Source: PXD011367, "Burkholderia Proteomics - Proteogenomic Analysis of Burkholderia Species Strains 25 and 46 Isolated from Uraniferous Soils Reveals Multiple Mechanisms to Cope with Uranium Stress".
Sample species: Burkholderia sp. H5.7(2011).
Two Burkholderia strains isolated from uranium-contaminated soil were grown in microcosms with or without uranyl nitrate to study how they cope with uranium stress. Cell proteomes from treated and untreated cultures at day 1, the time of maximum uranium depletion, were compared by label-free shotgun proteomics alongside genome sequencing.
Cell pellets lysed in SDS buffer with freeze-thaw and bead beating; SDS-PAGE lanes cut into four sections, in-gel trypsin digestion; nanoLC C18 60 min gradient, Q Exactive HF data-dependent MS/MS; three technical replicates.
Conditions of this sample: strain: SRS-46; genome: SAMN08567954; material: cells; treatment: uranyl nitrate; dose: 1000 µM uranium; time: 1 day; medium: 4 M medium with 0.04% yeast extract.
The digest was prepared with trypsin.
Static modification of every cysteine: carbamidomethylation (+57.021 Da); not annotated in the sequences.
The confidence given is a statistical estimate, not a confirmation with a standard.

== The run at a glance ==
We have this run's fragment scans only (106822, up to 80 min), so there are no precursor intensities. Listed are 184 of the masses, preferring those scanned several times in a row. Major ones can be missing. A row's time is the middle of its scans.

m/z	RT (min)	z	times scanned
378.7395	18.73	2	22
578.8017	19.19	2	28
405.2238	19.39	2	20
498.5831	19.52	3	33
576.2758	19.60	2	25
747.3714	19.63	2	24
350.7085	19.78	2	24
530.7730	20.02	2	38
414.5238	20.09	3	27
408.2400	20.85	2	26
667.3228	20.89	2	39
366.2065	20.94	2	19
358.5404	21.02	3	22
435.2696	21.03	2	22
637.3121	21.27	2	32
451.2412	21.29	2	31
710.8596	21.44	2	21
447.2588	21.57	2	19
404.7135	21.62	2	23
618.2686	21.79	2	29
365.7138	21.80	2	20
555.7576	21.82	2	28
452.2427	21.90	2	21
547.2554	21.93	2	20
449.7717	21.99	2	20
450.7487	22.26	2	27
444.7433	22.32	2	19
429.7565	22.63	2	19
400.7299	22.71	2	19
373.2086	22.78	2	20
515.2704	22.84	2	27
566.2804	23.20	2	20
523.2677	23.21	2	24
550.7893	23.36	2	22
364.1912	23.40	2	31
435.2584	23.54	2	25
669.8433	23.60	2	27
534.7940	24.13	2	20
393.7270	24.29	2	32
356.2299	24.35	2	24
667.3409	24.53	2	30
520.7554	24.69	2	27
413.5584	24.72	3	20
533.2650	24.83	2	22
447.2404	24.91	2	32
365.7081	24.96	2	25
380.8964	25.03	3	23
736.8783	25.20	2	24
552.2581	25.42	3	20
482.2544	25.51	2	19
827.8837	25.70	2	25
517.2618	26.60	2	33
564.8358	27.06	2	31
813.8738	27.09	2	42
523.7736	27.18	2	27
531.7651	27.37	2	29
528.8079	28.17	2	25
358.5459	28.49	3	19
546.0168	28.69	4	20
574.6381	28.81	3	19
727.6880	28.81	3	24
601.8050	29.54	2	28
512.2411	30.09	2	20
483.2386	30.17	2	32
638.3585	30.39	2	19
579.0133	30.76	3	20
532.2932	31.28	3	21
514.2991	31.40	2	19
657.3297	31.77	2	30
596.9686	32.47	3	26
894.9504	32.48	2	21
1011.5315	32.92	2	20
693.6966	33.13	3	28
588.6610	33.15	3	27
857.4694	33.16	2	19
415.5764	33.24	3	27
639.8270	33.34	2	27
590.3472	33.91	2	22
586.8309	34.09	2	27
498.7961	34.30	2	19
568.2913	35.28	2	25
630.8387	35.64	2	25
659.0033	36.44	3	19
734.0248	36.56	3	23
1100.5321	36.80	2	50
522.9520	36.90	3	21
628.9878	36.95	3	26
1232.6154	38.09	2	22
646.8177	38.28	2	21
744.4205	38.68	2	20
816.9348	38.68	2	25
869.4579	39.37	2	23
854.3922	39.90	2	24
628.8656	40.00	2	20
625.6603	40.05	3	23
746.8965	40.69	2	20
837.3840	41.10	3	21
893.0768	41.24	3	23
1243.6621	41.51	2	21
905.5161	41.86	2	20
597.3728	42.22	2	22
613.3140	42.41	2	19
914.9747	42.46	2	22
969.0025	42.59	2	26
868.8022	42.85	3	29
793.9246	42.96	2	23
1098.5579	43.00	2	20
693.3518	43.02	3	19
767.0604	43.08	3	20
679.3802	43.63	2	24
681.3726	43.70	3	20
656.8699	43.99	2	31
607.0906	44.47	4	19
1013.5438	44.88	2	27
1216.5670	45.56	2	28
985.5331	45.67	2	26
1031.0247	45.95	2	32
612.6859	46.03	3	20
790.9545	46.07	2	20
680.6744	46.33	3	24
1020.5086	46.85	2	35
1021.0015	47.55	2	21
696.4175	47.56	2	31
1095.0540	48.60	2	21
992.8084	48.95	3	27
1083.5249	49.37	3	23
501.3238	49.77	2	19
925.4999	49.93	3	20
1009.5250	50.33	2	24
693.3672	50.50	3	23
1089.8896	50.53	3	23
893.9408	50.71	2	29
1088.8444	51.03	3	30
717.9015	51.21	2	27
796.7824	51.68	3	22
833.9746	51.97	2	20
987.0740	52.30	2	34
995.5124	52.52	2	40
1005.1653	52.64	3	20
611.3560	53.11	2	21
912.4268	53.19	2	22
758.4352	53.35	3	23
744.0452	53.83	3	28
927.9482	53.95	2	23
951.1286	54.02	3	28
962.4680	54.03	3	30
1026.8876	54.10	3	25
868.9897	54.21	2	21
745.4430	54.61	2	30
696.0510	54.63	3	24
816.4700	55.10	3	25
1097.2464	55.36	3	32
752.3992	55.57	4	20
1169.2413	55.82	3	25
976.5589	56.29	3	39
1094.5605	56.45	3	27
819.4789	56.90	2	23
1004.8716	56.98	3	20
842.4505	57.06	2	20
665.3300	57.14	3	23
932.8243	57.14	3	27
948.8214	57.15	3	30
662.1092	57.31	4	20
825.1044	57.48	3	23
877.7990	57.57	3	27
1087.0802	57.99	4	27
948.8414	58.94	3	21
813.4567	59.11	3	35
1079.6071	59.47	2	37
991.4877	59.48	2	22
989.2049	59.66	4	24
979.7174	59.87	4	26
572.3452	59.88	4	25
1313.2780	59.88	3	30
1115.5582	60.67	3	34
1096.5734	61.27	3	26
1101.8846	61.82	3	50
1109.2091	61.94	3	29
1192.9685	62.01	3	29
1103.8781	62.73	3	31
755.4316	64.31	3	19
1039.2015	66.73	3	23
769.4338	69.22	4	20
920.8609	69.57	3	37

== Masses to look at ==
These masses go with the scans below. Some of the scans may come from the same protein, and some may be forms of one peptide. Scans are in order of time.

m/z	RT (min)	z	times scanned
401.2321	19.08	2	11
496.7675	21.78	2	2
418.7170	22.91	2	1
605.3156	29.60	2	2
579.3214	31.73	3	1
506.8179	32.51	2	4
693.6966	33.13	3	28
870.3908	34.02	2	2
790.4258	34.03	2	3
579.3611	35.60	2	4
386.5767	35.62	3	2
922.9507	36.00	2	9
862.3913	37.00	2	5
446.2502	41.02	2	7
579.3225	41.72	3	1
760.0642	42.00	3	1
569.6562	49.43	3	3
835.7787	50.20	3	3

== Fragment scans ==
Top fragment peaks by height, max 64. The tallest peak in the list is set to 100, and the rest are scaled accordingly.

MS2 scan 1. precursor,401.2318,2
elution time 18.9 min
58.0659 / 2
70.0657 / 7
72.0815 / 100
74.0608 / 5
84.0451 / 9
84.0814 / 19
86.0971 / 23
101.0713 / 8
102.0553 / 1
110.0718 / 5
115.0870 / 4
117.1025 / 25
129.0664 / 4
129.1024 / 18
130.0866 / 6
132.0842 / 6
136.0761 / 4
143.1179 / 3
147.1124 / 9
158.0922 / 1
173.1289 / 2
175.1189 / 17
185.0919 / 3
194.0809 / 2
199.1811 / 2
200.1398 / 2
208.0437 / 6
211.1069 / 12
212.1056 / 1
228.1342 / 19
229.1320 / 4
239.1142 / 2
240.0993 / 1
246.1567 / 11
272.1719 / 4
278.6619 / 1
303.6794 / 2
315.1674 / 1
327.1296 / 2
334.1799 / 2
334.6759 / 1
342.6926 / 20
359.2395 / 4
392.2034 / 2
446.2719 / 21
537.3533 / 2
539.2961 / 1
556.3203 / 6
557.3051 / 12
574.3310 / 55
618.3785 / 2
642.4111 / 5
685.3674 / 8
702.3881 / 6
Peak annotations: Imm-V (72.0815); Imm-Q-NH3 (84.0451); Imm-L/I (86.0971); Imm-Q (101.0713); y1-NH3 (158.0922); y1 (175.1189); a2 (200.1398); b2-NH3 (211.1069); b2 (228.1342); y2-NH3 (229.1320); y2 (246.1567); y5-H2O++ (278.6619); y6-H2O++ (342.6926); y3 (359.2395); y4 (446.2719); y5-H2O (556.3203); y5-NH3 (557.3051); y5 (574.3310); y6-NH3 (685.3674); y6 (702.3881)
Match: VQQSLAR
Match probability: 0.99
Lower-ranked matches: none

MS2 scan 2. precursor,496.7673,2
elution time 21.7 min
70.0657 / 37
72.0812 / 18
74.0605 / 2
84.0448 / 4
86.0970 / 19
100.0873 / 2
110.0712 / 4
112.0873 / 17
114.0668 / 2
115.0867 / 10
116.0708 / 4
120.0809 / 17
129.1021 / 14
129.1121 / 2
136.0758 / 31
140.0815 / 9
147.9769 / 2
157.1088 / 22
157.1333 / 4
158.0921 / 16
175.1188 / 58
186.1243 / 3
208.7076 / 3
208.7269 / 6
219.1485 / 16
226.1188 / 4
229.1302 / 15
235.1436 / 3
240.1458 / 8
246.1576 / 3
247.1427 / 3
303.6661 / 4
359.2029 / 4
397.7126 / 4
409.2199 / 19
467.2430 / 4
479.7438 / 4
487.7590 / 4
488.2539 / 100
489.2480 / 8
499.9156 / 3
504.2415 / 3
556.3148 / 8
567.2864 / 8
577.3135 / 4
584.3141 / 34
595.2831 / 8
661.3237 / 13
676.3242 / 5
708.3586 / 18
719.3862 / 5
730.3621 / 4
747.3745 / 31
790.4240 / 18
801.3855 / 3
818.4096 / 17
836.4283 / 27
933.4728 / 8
Peak annotations: Imm-E-H2O (84.0448); Imm-L/I (86.0970); Imm-R-NH3 (112.0873); a1 (129.1121); Imm-Y (136.0758); y1-H2O (157.1088); y1-NH3 (158.0921); y1 (175.1188); y2-NH3 (229.1302); y2 (246.1576); y3 (409.2199); parent-H2O++ (487.7590); parent-NH3++ (488.2539); b5-NH3 (567.2864); b5 (584.3141); y5 (595.2831); y6 (708.3586); a6 (719.3862); b6-NH3 (730.3621); b6 (747.3745); a7 (790.4240); b7-NH3 (801.3855); b7 (818.4096); y7 (836.4283)
Match: RQLGEYAR
Match probability: 0.99
Lower-ranked matches: none

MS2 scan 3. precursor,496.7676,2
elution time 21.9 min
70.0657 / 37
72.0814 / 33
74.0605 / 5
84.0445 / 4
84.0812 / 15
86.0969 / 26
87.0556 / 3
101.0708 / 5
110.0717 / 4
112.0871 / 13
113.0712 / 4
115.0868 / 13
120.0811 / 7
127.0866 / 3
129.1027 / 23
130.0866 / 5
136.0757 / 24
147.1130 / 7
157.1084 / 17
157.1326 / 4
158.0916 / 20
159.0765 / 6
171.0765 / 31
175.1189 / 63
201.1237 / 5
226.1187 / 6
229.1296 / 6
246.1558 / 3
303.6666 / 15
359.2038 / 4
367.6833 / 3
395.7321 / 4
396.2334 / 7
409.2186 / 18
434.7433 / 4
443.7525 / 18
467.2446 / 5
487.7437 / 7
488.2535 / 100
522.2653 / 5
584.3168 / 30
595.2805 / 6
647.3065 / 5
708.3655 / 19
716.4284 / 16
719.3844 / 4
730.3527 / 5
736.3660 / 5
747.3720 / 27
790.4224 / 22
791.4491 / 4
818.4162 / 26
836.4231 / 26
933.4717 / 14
The same precursor as scan 2 and at about the same time. Shared peaks include scan 2's b6, b7, y1, y2, y3, y5, y6 and y7.
Peak annotations: Imm-E-H2O (84.0445); Imm-L/I (86.0969); Imm-Q (101.0708); Imm-R-NH3 (112.0871); Imm-Y (136.0757); y1-H2O (157.1084); y1-NH3 (158.0916); y1 (175.1189); y2-NH3 (229.1296); y2 (246.1558); y3 (409.2186); parent-NH3++ (488.2535); b5 (584.3168); y5 (595.2805); y6 (708.3655); a6 (719.3844); b6-NH3 (730.3527); b6 (747.3720); a7 (790.4224); b7 (818.4162); y7 (836.4231)
Match: RQLGEYAR
Match probability: 0.99
Lower-ranked matches: none

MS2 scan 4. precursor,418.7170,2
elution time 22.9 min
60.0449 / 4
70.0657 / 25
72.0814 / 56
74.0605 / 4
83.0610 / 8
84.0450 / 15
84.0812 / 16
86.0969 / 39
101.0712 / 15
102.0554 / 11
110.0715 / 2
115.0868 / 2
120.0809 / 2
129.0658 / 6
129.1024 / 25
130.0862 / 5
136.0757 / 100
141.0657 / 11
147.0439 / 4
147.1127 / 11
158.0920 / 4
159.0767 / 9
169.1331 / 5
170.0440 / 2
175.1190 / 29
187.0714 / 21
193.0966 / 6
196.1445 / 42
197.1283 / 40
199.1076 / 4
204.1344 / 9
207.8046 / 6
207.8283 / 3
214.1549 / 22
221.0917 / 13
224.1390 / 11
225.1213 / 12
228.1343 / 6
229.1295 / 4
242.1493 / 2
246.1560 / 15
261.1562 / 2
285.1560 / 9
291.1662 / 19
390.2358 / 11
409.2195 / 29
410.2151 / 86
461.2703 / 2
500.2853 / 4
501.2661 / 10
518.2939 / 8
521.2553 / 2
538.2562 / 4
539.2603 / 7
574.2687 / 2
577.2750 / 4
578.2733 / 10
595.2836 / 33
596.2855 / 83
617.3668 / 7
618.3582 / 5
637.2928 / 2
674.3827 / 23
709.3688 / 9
Against scan 2, the neutral mass is about 156.10 Da lighter. The peaks in common include that scan's y1, y2, y3 and y5.
Peak annotations: Imm-E-H2O (84.0450); Imm-L/I (86.0969); a1 (101.0712); Imm-E (102.0554); Imm-Y (136.0757); y1-NH3 (158.0920); y1 (175.1190); a2 (214.1549); b2-H2O (224.1390); b2-NH3 (225.1213); y2-NH3 (229.1295); b2 (242.1493); y2 (246.1560); y3 (409.2195); y4 (538.2562); y5-H2O (577.2750); y5 (595.2836)
Match: QLGEYAR
Match probability: 0.98
Lower-ranked matches: none
Likely interfering peptide: YGVQVSGK (2+), giving y1 (147.1127); y2 (204.1344); b2 (221.0917); y3 (291.1662); y4 (390.2358); y5 (518.2939); y7 (674.3827)

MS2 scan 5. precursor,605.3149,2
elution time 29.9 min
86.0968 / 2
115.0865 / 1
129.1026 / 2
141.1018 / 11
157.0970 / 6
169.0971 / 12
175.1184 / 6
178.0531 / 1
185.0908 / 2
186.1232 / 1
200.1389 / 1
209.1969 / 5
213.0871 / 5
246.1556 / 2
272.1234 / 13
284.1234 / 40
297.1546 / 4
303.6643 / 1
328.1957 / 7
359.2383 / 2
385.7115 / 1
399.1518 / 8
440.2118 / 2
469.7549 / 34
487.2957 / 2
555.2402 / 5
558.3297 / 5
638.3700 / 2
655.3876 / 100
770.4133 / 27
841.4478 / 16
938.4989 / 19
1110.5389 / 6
Peak annotations: -
Match: unidentified

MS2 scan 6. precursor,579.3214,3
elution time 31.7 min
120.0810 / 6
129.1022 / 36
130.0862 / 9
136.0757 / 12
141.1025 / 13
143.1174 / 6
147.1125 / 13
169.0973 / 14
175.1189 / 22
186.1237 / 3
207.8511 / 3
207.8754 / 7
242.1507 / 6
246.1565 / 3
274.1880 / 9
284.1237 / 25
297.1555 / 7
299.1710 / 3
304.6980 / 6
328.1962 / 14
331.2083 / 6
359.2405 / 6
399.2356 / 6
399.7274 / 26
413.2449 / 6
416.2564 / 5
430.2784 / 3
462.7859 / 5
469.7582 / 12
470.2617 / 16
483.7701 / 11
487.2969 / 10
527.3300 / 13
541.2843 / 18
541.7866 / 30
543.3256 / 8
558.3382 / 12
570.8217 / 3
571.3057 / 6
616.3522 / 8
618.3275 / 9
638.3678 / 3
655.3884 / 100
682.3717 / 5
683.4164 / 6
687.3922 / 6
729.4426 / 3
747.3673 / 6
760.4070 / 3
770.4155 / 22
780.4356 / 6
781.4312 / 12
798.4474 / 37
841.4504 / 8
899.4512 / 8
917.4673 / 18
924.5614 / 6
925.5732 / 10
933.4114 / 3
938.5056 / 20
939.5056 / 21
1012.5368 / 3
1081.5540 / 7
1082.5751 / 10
Peak annotations: -
Match: unknown

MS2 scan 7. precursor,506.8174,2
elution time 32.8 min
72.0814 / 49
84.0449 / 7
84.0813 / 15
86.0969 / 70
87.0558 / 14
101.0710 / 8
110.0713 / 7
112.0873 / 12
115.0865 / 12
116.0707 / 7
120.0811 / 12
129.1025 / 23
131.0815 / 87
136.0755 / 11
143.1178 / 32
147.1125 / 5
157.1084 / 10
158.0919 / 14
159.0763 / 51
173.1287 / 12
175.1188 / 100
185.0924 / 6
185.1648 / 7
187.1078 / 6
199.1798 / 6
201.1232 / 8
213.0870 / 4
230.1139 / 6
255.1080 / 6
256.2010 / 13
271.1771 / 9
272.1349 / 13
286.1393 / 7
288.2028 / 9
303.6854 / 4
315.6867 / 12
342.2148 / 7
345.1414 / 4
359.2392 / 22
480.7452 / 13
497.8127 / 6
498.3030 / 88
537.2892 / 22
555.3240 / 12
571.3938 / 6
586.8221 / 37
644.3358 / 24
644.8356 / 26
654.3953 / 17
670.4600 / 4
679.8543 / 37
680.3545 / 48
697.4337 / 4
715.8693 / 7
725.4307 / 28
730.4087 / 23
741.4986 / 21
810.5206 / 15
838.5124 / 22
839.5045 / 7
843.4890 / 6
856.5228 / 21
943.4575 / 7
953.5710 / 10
Peak annotations: Imm-V (72.0814); Imm-L/I (86.0969); Imm-R-NH3 (112.0873); y1-H2O (157.1084); y1-NH3 (158.0919); y1 (175.1188); b2-NH3 (255.1080); y2-NH3 (271.1771); b2 (272.1349); int(DAV) (286.1393); y2 (288.2028); y3-NH3 (342.2148); y3 (359.2392); parent-H2O++ (497.8127); parent-NH3++ (498.3030); b5 (555.3240); y5 (571.3938); b6 (654.3953); y6 (670.4600); a7 (697.4337); b7 (725.4307); y7 (741.4986); a8 (810.5206); b8 (838.5124); y8-NH3 (839.5045); y8 (856.5228)
Match: RDAVLVALR
Match probability: 0.99
Lower-ranked matches: none

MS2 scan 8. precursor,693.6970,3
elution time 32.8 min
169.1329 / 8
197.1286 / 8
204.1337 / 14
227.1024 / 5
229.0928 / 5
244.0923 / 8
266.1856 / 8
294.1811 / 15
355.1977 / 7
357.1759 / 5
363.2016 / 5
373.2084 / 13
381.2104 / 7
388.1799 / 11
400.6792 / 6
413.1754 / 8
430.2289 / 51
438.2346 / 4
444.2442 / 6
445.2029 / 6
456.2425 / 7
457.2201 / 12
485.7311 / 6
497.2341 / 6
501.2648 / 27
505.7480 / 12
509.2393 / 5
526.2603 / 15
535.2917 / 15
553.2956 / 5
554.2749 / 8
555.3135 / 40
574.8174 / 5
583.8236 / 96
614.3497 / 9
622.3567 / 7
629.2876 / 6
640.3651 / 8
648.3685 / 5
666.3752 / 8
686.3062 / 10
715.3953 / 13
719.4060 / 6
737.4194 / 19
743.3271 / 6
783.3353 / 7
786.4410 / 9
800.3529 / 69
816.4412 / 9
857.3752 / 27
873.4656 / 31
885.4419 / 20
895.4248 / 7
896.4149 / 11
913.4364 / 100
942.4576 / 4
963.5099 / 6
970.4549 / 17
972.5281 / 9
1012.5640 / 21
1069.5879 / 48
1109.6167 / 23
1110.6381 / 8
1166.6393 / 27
Peak annotations: -
Match: no confident match

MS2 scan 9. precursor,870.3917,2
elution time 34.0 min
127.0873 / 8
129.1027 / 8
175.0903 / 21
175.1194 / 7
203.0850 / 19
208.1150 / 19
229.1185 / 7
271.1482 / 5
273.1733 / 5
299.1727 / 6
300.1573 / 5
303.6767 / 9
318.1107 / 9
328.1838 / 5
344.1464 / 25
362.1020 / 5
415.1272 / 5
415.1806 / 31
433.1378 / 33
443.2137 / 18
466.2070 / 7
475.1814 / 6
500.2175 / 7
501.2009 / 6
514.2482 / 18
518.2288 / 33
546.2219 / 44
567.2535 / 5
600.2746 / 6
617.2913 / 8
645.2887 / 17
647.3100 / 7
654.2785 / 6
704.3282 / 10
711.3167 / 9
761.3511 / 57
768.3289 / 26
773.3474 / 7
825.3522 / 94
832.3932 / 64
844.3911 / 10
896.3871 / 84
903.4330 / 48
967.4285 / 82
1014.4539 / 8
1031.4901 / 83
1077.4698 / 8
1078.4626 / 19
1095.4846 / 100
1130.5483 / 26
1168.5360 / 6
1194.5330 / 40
Peak annotations: a2 (175.0903); y1 (175.1194); b2 (203.0850); int(DL) (229.1185); int(VQA) (299.1727); b3 (318.1107); int(DLV) (328.1838); int(DDL) (344.1464); int(MDD) (362.1020); b4-H2O (415.1272); b4 (433.1378); int(DDLV) (443.2137); y4 (466.2070); int(MDDL) (475.1814); a5 (518.2288); b5 (546.2219); y5 (567.2535); a6 (617.2913); b6 (645.2887); y7-CH4SO (647.3100); y6 (654.2785); y8-CH4SO (704.3282); y7 (711.3167); y9-CH4SO (761.3511); y8 (768.3289); b7 (773.3474); y9 (825.3522); y10-CH4SO (832.3932); b8 (844.3911); y10 (896.3871); y11 (967.4285); y12-CH4SO (1031.4901); y12-H2O (1077.4698); y12-NH3 (1078.4626); y12 (1095.4846); y13-CH4SO (1130.5483)
Match: AMDDLVQAAGGGSTSGM[Oxidation]R
Match probability: 0.99
Lower-ranked matches: none

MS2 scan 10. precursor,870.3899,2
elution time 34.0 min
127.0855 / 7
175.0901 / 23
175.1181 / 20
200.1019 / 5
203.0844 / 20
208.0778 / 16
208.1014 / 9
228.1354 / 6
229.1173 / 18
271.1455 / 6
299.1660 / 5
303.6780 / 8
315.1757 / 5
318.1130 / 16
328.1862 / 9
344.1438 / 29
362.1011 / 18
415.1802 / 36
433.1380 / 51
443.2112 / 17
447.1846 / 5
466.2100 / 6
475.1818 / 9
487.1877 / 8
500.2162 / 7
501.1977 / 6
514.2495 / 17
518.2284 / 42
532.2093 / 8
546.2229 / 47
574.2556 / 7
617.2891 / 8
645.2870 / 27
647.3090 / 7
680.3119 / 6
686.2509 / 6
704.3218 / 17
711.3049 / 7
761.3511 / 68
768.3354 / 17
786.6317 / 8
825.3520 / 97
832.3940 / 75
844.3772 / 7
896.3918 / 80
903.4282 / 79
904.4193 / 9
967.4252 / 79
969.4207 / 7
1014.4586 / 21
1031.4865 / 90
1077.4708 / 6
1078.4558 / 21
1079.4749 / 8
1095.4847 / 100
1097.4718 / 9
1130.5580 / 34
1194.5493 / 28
The same precursor as scan 9 and at about the same time. The peaks in common include that scan's y1, y4, y7, y8, y9, y10, y11 and y12.
Peak annotations: a2 (175.0901); y1 (175.1181); int(QA) (200.1019); b2 (203.0844); int(VQ) (228.1354); int(DL) (229.1173); y3-CH4SO (315.1757); b3 (318.1130); int(DLV) (328.1862); int(DDL) (344.1438); int(MDD) (362.1011); b4 (433.1380); int(DDLV) (443.2112); y4 (466.2100); int(MDDL) (475.1818); a5 (518.2284); b5 (546.2229); b6 (645.2870); y7-CH4SO (647.3090); y7 (711.3049); y9-CH4SO (761.3511); y8 (768.3354); y9 (825.3520); y10-CH4SO (832.3940); b8 (844.3772); y10 (896.3918); y11-CH4SO (903.4282); y11 (967.4252); y12-CH4SO (1031.4865); y12-H2O (1077.4708); y12-NH3 (1078.4558); y12 (1095.4847); y13-CH4SO (1130.5580); y13 (1194.5493)
Match: AMDDLVQAAGGGSTSGM[Oxidation]R
Match probability: 0.99
Lower-ranked matches: none

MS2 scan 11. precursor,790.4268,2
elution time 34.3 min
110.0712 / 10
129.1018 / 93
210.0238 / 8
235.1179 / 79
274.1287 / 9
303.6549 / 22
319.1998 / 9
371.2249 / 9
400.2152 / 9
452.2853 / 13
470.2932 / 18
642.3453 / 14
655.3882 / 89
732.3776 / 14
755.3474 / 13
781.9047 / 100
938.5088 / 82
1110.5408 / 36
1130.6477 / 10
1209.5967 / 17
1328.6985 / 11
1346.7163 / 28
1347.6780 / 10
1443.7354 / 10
Peak annotations: b3 (371.2249); int(KVGD) (400.2152); b4-H2O (452.2853); b4 (470.2932); b6 (642.3453); y6 (655.3882); parent-NH3++ (781.9047); y9 (938.5088); y11 (1110.5408)
Match: ELKVGDPADPAQVAR[Methyl]
Match probability: 0.35
Lower-ranked matches: none

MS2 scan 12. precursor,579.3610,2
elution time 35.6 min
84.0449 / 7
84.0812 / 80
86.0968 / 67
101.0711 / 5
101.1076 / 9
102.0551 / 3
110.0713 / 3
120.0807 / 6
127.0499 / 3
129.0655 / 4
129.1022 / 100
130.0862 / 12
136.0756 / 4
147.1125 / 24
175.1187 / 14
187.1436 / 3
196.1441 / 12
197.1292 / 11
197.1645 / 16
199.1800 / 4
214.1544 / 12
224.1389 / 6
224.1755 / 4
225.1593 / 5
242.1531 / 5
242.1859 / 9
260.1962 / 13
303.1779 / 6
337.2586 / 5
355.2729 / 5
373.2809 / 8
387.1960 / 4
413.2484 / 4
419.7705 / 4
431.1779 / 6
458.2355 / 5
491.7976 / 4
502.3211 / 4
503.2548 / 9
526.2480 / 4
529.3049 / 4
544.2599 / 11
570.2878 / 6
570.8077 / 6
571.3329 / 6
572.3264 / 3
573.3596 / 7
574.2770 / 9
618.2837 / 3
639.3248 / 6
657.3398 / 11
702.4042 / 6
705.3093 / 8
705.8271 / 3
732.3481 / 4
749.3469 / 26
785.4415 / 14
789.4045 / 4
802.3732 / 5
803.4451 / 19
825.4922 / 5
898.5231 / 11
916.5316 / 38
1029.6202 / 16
Peak annotations: Imm-E-H2O (84.0449); Imm-K-NH3 (84.0812); Imm-L/I (86.0968); a1 (101.1076); Imm-E (102.0551); y1-H2O (129.1022); y1-NH3 (130.0862); y1 (147.1125); b2-H2O (224.1755); b2-NH3 (225.1593); b2 (242.1859); y2 (260.1962); b3-H2O (337.2586); b3 (355.2729); y3 (373.2809); int(TEAE) (431.1779); y4 (502.3211); y5 (573.3596); y6 (702.4042); b7 (785.4415); y7 (803.4451); b8 (898.5231); y8 (916.5316); y9 (1029.6202)
Match: KLLTEAEILK
Match probability: 0.99
Lower-ranked matches: none

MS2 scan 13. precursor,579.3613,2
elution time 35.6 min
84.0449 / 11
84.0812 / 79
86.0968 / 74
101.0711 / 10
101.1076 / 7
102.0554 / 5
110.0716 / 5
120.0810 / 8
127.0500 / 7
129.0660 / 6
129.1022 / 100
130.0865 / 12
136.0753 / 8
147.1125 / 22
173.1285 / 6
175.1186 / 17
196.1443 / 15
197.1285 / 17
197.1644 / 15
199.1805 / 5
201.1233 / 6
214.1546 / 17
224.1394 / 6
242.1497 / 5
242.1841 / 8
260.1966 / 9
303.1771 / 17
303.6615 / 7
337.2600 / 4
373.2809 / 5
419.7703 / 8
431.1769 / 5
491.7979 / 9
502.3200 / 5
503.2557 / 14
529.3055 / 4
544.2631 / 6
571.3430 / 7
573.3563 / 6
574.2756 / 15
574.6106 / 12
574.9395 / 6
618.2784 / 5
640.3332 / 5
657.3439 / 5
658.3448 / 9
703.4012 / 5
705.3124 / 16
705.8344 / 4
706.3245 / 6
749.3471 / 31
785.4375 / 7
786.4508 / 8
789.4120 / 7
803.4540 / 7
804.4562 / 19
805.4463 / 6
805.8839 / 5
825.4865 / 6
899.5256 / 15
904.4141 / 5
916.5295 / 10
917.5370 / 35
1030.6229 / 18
Same precursor as scan 12 and at about the same time. The peaks in common include scan 12's b7, y1, y2, y3, y4, y5, y7 and y8.
Peak annotations: Imm-E-H2O (84.0449); Imm-K-NH3 (84.0812); Imm-L/I (86.0968); a1 (101.1076); Imm-E (102.0554); y1-H2O (129.1022); y1-NH3 (130.0865); y1 (147.1125); b2 (242.1841); y2 (260.1966); b3-H2O (337.2600); y3 (373.2809); int(TEAE) (431.1769); y4 (502.3200); y5 (573.3563); b7 (785.4375); y7 (803.4540); y8 (916.5295)
Match: KLLTEAEILK
Match probability: 0.99
Lower-ranked matches: none

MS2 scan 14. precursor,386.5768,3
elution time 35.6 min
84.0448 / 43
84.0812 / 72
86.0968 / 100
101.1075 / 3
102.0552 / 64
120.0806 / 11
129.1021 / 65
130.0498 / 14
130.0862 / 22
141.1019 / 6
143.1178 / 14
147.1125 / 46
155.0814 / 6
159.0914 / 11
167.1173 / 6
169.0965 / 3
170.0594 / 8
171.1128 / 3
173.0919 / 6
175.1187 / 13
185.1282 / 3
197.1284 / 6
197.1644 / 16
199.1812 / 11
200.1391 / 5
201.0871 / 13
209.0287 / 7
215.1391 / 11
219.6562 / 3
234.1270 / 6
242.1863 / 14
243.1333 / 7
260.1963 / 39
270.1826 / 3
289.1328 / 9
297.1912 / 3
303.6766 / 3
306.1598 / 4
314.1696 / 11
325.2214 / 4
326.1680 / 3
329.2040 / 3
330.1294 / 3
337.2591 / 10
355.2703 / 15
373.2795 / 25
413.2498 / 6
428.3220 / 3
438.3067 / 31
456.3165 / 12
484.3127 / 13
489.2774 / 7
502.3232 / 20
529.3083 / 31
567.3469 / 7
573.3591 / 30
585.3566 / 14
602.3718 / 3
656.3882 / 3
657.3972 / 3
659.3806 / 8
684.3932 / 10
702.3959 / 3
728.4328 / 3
Same neutral mass as scan 13, in a different charge state and at about the same time. The peaks in common include that scan's b2, y1, y2, y3, y4 and y5.
Peak annotations: Imm-E-H2O (84.0448); Imm-K-NH3 (84.0812); Imm-L/I (86.0968); a1 (101.1075); Imm-E (102.0552); y1-H2O (129.1021); y1-NH3 (130.0862); y1 (147.1125); int(EA-CO) (173.0919); int(LT-H2O) (197.1284); int(EA) (201.0871); int(LT) (215.1391); b4-H2O++ (219.6562); b2 (242.1863); int(EI) (243.1333); y2 (260.1963); int(AEI) (314.1696); int(EAE) (330.1294); b3-H2O (337.2591); b3 (355.2703); y3 (373.2795); a4 (428.3220); b4-H2O (438.3067); b4 (456.3165); y4-H2O (484.3127); y4 (502.3232); b5-H2O (567.3469); y5 (573.3591); b5 (585.3566); b6 (656.3882); y6-H2O (684.3932); y6 (702.3959)
Match: KLLTEAEILK
Match probability: 0.99
Lower-ranked matches: none

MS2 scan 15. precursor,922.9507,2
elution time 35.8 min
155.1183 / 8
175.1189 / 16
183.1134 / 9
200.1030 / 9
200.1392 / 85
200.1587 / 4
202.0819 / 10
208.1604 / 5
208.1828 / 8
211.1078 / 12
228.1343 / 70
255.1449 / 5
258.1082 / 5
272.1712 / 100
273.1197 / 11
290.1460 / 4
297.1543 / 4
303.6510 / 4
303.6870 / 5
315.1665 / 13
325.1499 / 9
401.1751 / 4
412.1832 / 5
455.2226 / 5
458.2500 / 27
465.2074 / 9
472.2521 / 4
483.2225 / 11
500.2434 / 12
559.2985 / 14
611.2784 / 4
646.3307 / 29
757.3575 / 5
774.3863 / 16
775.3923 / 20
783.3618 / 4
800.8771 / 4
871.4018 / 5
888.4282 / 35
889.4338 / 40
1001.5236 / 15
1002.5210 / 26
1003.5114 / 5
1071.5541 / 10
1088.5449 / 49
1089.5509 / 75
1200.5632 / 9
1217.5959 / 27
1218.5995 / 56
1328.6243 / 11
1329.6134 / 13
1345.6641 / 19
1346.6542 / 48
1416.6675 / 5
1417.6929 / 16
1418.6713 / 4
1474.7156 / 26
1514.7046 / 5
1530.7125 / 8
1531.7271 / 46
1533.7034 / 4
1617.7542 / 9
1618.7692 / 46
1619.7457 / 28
Peak annotations: y1 (175.1189); int(AQ) (200.1030); a2 (200.1392); int(SGG) (202.0819); b2-NH3 (211.1078); b2 (228.1343); y2-NH3 (255.1449); int(QQ[Deamidated]) (258.1082); y2 (272.1712); int(SGGA) (273.1197); b3-H2O (297.1543); b3 (315.1665); b5-NH3 (412.1832); y3 (458.2500); a6 (472.2521); b6-NH3 (483.2225); b6 (500.2434); y4 (559.2985); b7-NH3 (611.2784); y5 (646.3307); b8 (757.3575); y6 (774.3863); y15-NH3++ (800.8771); y7-NH3 (871.4018); y7 (888.4282); y8 (1001.5236); y9 (1088.5449); y10-NH3 (1200.5632); y10 (1217.5959); y11-NH3 (1328.6243); y11 (1345.6641); y12 (1416.6675); y14 (1530.7125); y15 (1617.7542)
Match: NLSGGAQQ[Deamidated]SLNQSTWPR
Match probability: 0.99
Lower-ranked matches: none

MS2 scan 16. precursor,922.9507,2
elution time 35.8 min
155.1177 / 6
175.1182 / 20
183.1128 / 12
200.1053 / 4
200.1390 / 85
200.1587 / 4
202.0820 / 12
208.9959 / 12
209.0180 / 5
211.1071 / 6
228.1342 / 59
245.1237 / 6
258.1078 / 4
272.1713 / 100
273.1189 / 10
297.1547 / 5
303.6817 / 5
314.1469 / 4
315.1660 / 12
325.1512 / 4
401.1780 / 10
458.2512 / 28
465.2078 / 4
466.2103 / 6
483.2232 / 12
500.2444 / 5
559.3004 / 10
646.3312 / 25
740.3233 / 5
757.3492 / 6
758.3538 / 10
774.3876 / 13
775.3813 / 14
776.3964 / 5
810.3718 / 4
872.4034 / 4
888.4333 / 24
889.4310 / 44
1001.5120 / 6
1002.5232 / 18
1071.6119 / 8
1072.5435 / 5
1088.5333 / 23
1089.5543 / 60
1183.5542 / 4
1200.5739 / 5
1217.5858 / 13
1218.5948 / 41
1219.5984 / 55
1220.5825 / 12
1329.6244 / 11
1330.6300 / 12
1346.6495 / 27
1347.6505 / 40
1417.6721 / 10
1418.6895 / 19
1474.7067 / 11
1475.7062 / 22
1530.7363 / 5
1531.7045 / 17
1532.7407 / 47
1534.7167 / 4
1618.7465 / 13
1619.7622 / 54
Same precursor as scan 15 and at about the same time. The peaks in common include that scan's y4, y5, y6, y7, y8, y9, y10 and y14.
Peak annotations: y1 (175.1182); a2 (200.1390); int(SGG) (202.0820); b2-NH3 (211.1071); b2 (228.1342); int(QQ[Deamidated]) (258.1078); y2 (272.1713); int(SGGA) (273.1189); b3-H2O (297.1547); int(GGAQ) (314.1469); b3 (315.1660); y3 (458.2512); b6-NH3 (483.2232); b6 (500.2444); y4 (559.3004); y5 (646.3312); b8-NH3 (740.3233); b8 (757.3492); y6 (774.3876); y7 (888.4333); y8 (1001.5120); y9 (1088.5333); y10-NH3 (1200.5739); y10 (1217.5858); y14 (1530.7363)
Match: NLSGGAQQ[Deamidated]SLNQSTWPR
Match probability: 0.98
Lower-ranked matches: none

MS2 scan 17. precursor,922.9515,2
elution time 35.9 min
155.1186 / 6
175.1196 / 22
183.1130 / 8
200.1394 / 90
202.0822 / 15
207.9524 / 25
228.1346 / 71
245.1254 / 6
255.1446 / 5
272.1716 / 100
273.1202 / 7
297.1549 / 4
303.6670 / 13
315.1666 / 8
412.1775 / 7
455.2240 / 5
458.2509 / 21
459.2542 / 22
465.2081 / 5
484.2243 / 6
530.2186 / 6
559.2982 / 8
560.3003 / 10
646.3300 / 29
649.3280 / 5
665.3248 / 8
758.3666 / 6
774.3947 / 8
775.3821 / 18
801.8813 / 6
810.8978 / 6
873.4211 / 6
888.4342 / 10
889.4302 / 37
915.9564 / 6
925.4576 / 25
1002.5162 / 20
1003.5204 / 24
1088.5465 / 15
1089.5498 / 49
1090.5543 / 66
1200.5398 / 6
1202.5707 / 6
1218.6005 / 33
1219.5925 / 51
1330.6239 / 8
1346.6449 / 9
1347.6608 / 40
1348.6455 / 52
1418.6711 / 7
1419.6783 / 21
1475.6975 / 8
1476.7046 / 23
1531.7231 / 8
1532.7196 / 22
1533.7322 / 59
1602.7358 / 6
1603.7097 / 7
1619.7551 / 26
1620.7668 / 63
Peak annotations: y1 (175.1196); a2 (200.1394); int(SGG) (202.0822); b2 (228.1346); y2-NH3 (255.1446); y2 (272.1716); int(SGGA) (273.1202); b3-H2O (297.1549); b3 (315.1666); b5-NH3 (412.1775); y3 (458.2509); y4 (559.2982); y5 (646.3300); y6 (775.3821); y7 (889.4302); y8 (1002.5162); y8 isotope (1003.5204); y9 (1089.5498); y9 isotope (1090.5543)
Match: NLSGGAQQSLNQ[Deamidated]STWPR
Match probability: 0.50
Lower-ranked matches: NLSGGAQQSLN[Deamidated]QSTWPR (0.45)
Too few site-determining ions to place the modification firmly.

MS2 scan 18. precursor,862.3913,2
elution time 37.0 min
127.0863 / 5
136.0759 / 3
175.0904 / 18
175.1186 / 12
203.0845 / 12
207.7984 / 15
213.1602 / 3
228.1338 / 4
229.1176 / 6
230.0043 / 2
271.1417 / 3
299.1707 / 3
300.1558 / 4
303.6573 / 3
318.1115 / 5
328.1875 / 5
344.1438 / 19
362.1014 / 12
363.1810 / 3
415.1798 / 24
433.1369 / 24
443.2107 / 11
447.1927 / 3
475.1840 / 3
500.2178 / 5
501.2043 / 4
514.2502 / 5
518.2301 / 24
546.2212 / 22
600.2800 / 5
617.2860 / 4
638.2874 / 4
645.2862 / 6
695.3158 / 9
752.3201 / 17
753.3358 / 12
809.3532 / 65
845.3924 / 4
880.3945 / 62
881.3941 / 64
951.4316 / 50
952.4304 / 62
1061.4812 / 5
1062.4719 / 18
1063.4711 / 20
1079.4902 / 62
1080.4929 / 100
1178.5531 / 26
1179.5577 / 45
Compared with scan 10, the neutral mass is about 16.00 Da lighter. The peaks in common include scan 10's b2, b3, b4, b5, b6 and y1. Shifted by that mass: that scan's y7 to 695.3158, y9 to 809.3532, y10 to 880.3945, y11 to 951.4316, y12 to 1079.4902.
Peak annotations: a2 (175.0904); y1 (175.1186); b2 (203.0845); int(LV) (213.1602); int(VQ) (228.1338); int(DL) (229.1176); int(QAA) (271.1417); int(VQA) (299.1707); b3 (318.1115); int(DLV) (328.1875); int(DDL) (344.1438); int(MDD) (362.1014); y3 (363.1810); b4 (433.1369); int(DDLV) (443.2107); int(MDDL) (475.1840); a5 (518.2301); b5 (546.2212); y6 (638.2874); b6 (645.2862); y7 (695.3158); y9 (809.3532); y10 (880.3945); y10 isotope (881.3941); y11 (951.4316); y12-H2O (1061.4812); y12-NH3 (1062.4719); y12-NH3 isotope (1063.4711); y12 (1079.4902); y13 (1178.5531)
Match: AMDDLVQAAGGGSTSGMR
Match probability: 0.99
Lower-ranked matches: none

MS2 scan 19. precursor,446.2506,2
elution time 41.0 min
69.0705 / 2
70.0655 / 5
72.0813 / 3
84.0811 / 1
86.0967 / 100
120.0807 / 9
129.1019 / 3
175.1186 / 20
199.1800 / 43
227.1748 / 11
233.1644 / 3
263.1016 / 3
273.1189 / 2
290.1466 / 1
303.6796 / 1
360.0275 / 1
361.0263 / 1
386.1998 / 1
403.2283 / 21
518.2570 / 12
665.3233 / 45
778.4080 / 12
Peak annotations: Imm-L/I (86.0967); Imm-F (120.0807); y1 (175.1186); a2 (199.1800); b2 (227.1748); int(FD) (263.1016); y2-NH3 (273.1189); y2 (290.1466); y3-NH3 (386.1998); y3 (403.2283); y4 (518.2570); y5 (665.3233); y6 (778.4080)
Match: ILFDIDR
Match probability: 0.99
Lower-ranked matches: none

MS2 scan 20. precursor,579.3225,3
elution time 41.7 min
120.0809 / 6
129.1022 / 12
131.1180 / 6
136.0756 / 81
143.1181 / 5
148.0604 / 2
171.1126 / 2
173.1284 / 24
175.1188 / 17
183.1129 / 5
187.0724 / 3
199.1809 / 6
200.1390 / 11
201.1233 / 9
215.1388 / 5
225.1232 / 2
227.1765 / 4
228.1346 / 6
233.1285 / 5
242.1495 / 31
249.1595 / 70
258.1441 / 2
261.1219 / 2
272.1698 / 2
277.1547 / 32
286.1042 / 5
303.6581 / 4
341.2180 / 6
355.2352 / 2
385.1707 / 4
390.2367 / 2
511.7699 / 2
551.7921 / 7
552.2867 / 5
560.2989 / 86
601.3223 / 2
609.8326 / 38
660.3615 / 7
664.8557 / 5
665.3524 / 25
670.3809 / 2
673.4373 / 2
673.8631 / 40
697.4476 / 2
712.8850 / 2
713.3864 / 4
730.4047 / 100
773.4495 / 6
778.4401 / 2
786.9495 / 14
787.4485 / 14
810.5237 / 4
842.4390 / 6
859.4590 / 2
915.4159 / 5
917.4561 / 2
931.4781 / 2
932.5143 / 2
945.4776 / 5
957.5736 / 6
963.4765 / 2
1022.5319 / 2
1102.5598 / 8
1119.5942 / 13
Peak annotations: -
Match: no peptide assigned

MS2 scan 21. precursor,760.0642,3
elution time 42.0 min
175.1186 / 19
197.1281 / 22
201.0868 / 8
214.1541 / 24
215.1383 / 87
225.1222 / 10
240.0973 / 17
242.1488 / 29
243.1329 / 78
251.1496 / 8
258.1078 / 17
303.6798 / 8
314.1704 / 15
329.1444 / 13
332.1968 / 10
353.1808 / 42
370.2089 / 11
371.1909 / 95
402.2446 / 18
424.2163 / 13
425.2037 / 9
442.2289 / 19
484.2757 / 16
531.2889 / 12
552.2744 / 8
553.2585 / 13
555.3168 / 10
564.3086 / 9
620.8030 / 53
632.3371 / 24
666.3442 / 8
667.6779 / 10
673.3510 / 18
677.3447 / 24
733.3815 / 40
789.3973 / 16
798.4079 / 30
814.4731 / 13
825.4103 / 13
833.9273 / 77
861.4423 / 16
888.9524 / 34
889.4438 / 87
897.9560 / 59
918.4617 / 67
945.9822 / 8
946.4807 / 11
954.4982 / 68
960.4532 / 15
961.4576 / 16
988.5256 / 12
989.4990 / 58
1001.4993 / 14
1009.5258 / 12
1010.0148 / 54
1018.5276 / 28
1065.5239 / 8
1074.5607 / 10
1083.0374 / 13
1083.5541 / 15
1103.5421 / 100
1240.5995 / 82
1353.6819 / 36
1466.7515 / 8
Peak annotations: y1 (175.1186); int(AE) (201.0868); int(QL-CO) (214.1541); a2 (215.1383); b2-H2O (225.1222); int(EQ-H2O) (240.0973); int(QL) (242.1488); b2 (243.1329); int(LH) (251.1496); int(EQ) (258.1078); int(AEI) (314.1704); int(QAE) (329.1444); b3-H2O (353.1808); int(QLQ) (370.2089); b3 (371.1909); y3 (402.2446); int(LQAE) (442.2289); b4 (484.2757); y4 (531.2889); y10++ (552.2744); y11++ (620.8030); y5 (632.3371); b6-NH3 (666.3442); y12++ (677.3447); y6 (733.3815); y14-H2O++ (789.3973); y14++ (798.4079); y15-NH3++ (825.4103); y15++ (833.9273); y7 (861.4423); y16-H2O++ (888.9524); y16-NH3++ (889.4438); y16++ (897.9560); y8 (918.4617); y17-NH3++ (945.9822); y17-NH3++ isotope (946.4807); y17++ (954.4982); y9 (989.4990); y18-H2O++ (1009.5258); y18-NH3++ (1010.0148); y18++ (1018.5276); y10 (1103.5421); y11 (1240.5995); y12 (1353.6819)
Match: LEQLQAEILHNAGQTTENLR
Match probability: 0.99
Lower-ranked matches: none

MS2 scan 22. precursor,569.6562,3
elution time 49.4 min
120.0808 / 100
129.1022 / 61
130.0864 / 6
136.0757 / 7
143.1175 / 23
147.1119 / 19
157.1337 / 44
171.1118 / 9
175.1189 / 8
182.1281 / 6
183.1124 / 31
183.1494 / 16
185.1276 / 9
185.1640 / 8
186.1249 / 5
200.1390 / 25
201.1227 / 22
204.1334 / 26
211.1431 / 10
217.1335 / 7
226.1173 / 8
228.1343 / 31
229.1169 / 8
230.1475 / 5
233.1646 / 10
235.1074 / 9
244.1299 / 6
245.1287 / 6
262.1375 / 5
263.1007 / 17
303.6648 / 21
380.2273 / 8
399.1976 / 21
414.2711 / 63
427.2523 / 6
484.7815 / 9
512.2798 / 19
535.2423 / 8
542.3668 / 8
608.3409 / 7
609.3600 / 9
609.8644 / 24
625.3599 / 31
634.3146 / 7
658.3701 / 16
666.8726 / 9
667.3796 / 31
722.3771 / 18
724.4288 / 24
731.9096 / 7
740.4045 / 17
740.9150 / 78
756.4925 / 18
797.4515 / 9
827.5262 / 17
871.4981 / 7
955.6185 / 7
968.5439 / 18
Peak annotations: -
Match: unknown

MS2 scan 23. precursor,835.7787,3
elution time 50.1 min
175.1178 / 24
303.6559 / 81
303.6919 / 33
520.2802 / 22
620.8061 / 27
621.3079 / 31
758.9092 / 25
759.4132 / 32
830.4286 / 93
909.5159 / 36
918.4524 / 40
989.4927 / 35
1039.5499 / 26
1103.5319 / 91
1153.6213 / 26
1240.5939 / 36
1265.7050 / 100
Relative to scan 21, the neutral mass is about 227.14 Da heavier. Shared peaks include scan 21's y1, y8, y9, y10, y11 and y11++.
Peak annotations: y1 (175.1178); b9++ (520.2802); y11++ (620.8061); y11++ isotope (621.3079); b13++ (758.9092); b13++ isotope (759.4132); y8 (918.4524); y9 (989.4927); b9 (1039.5499); y10 (1103.5319); y11 (1240.5939); b11 (1265.7050)
Match: ARLEQLQAEILHNAGQTTENLR
Match probability: 0.90
Lower-ranked matches: none

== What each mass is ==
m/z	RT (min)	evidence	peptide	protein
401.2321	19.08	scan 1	VQQSLAR	dksA
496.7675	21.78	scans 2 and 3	RQLGEYAR	Uncharacterized protein (A0A102LMR6)
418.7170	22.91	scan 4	QLGEYAR	Uncharacterized protein (A0A102LMR6)
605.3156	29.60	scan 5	unassigned	-
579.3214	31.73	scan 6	unassigned	-
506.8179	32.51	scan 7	RDAVLVALR	Uncharacterized protein (A0A102LMR6)
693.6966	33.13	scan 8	unassigned	-
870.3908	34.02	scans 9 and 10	AMDDLVQAAGGGSTSGM[Oxidation]R	Uncharacterized protein (A0A102LMR6)
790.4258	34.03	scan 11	ELKVGDPADPAQVAR[Methyl] (only a guess)	Uncharacterized protein (A0A102LMR6), if the peptide is right
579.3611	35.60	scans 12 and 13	KLLTEAEILK	dksA
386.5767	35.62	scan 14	KLLTEAEILK	dksA
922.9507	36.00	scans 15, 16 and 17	NLSGGAQQ[Deamidated]SLNQSTWPR	Uncharacterized protein (A0A102LMR6)
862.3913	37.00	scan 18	AMDDLVQAAGGGSTSGMR	Uncharacterized protein (A0A102LMR6)
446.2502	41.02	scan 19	ILFDIDR	a variant or close relative of Uncharacterized protein (A0A102LMR6)
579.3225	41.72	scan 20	unassigned	-
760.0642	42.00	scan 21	LEQLQAEILHNAGQTTENLR	dksA
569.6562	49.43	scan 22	unassigned	-
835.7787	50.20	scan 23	ARLEQLQAEILHNAGQTTENLR	dksA

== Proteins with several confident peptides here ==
- Scans 1, 12, 13, 14, 21 and 23: 4 peptides of RNA polymerase-binding transcription factor DksA (dksA, A0A105LVX7, Burkholderia ubonensis). These scans cover residues 4-13, 30-51 and 86-92 of its 138 residues.
- Scans 2, 3, 4, 7, 9, 10, 15, 16, 17, 18 and 19: 6 peptides of Uncharacterized protein (WI38_02900, A0A102LMR6, Burkholderia ubonensis) or of its close relatives. Scan 11 may belong here too.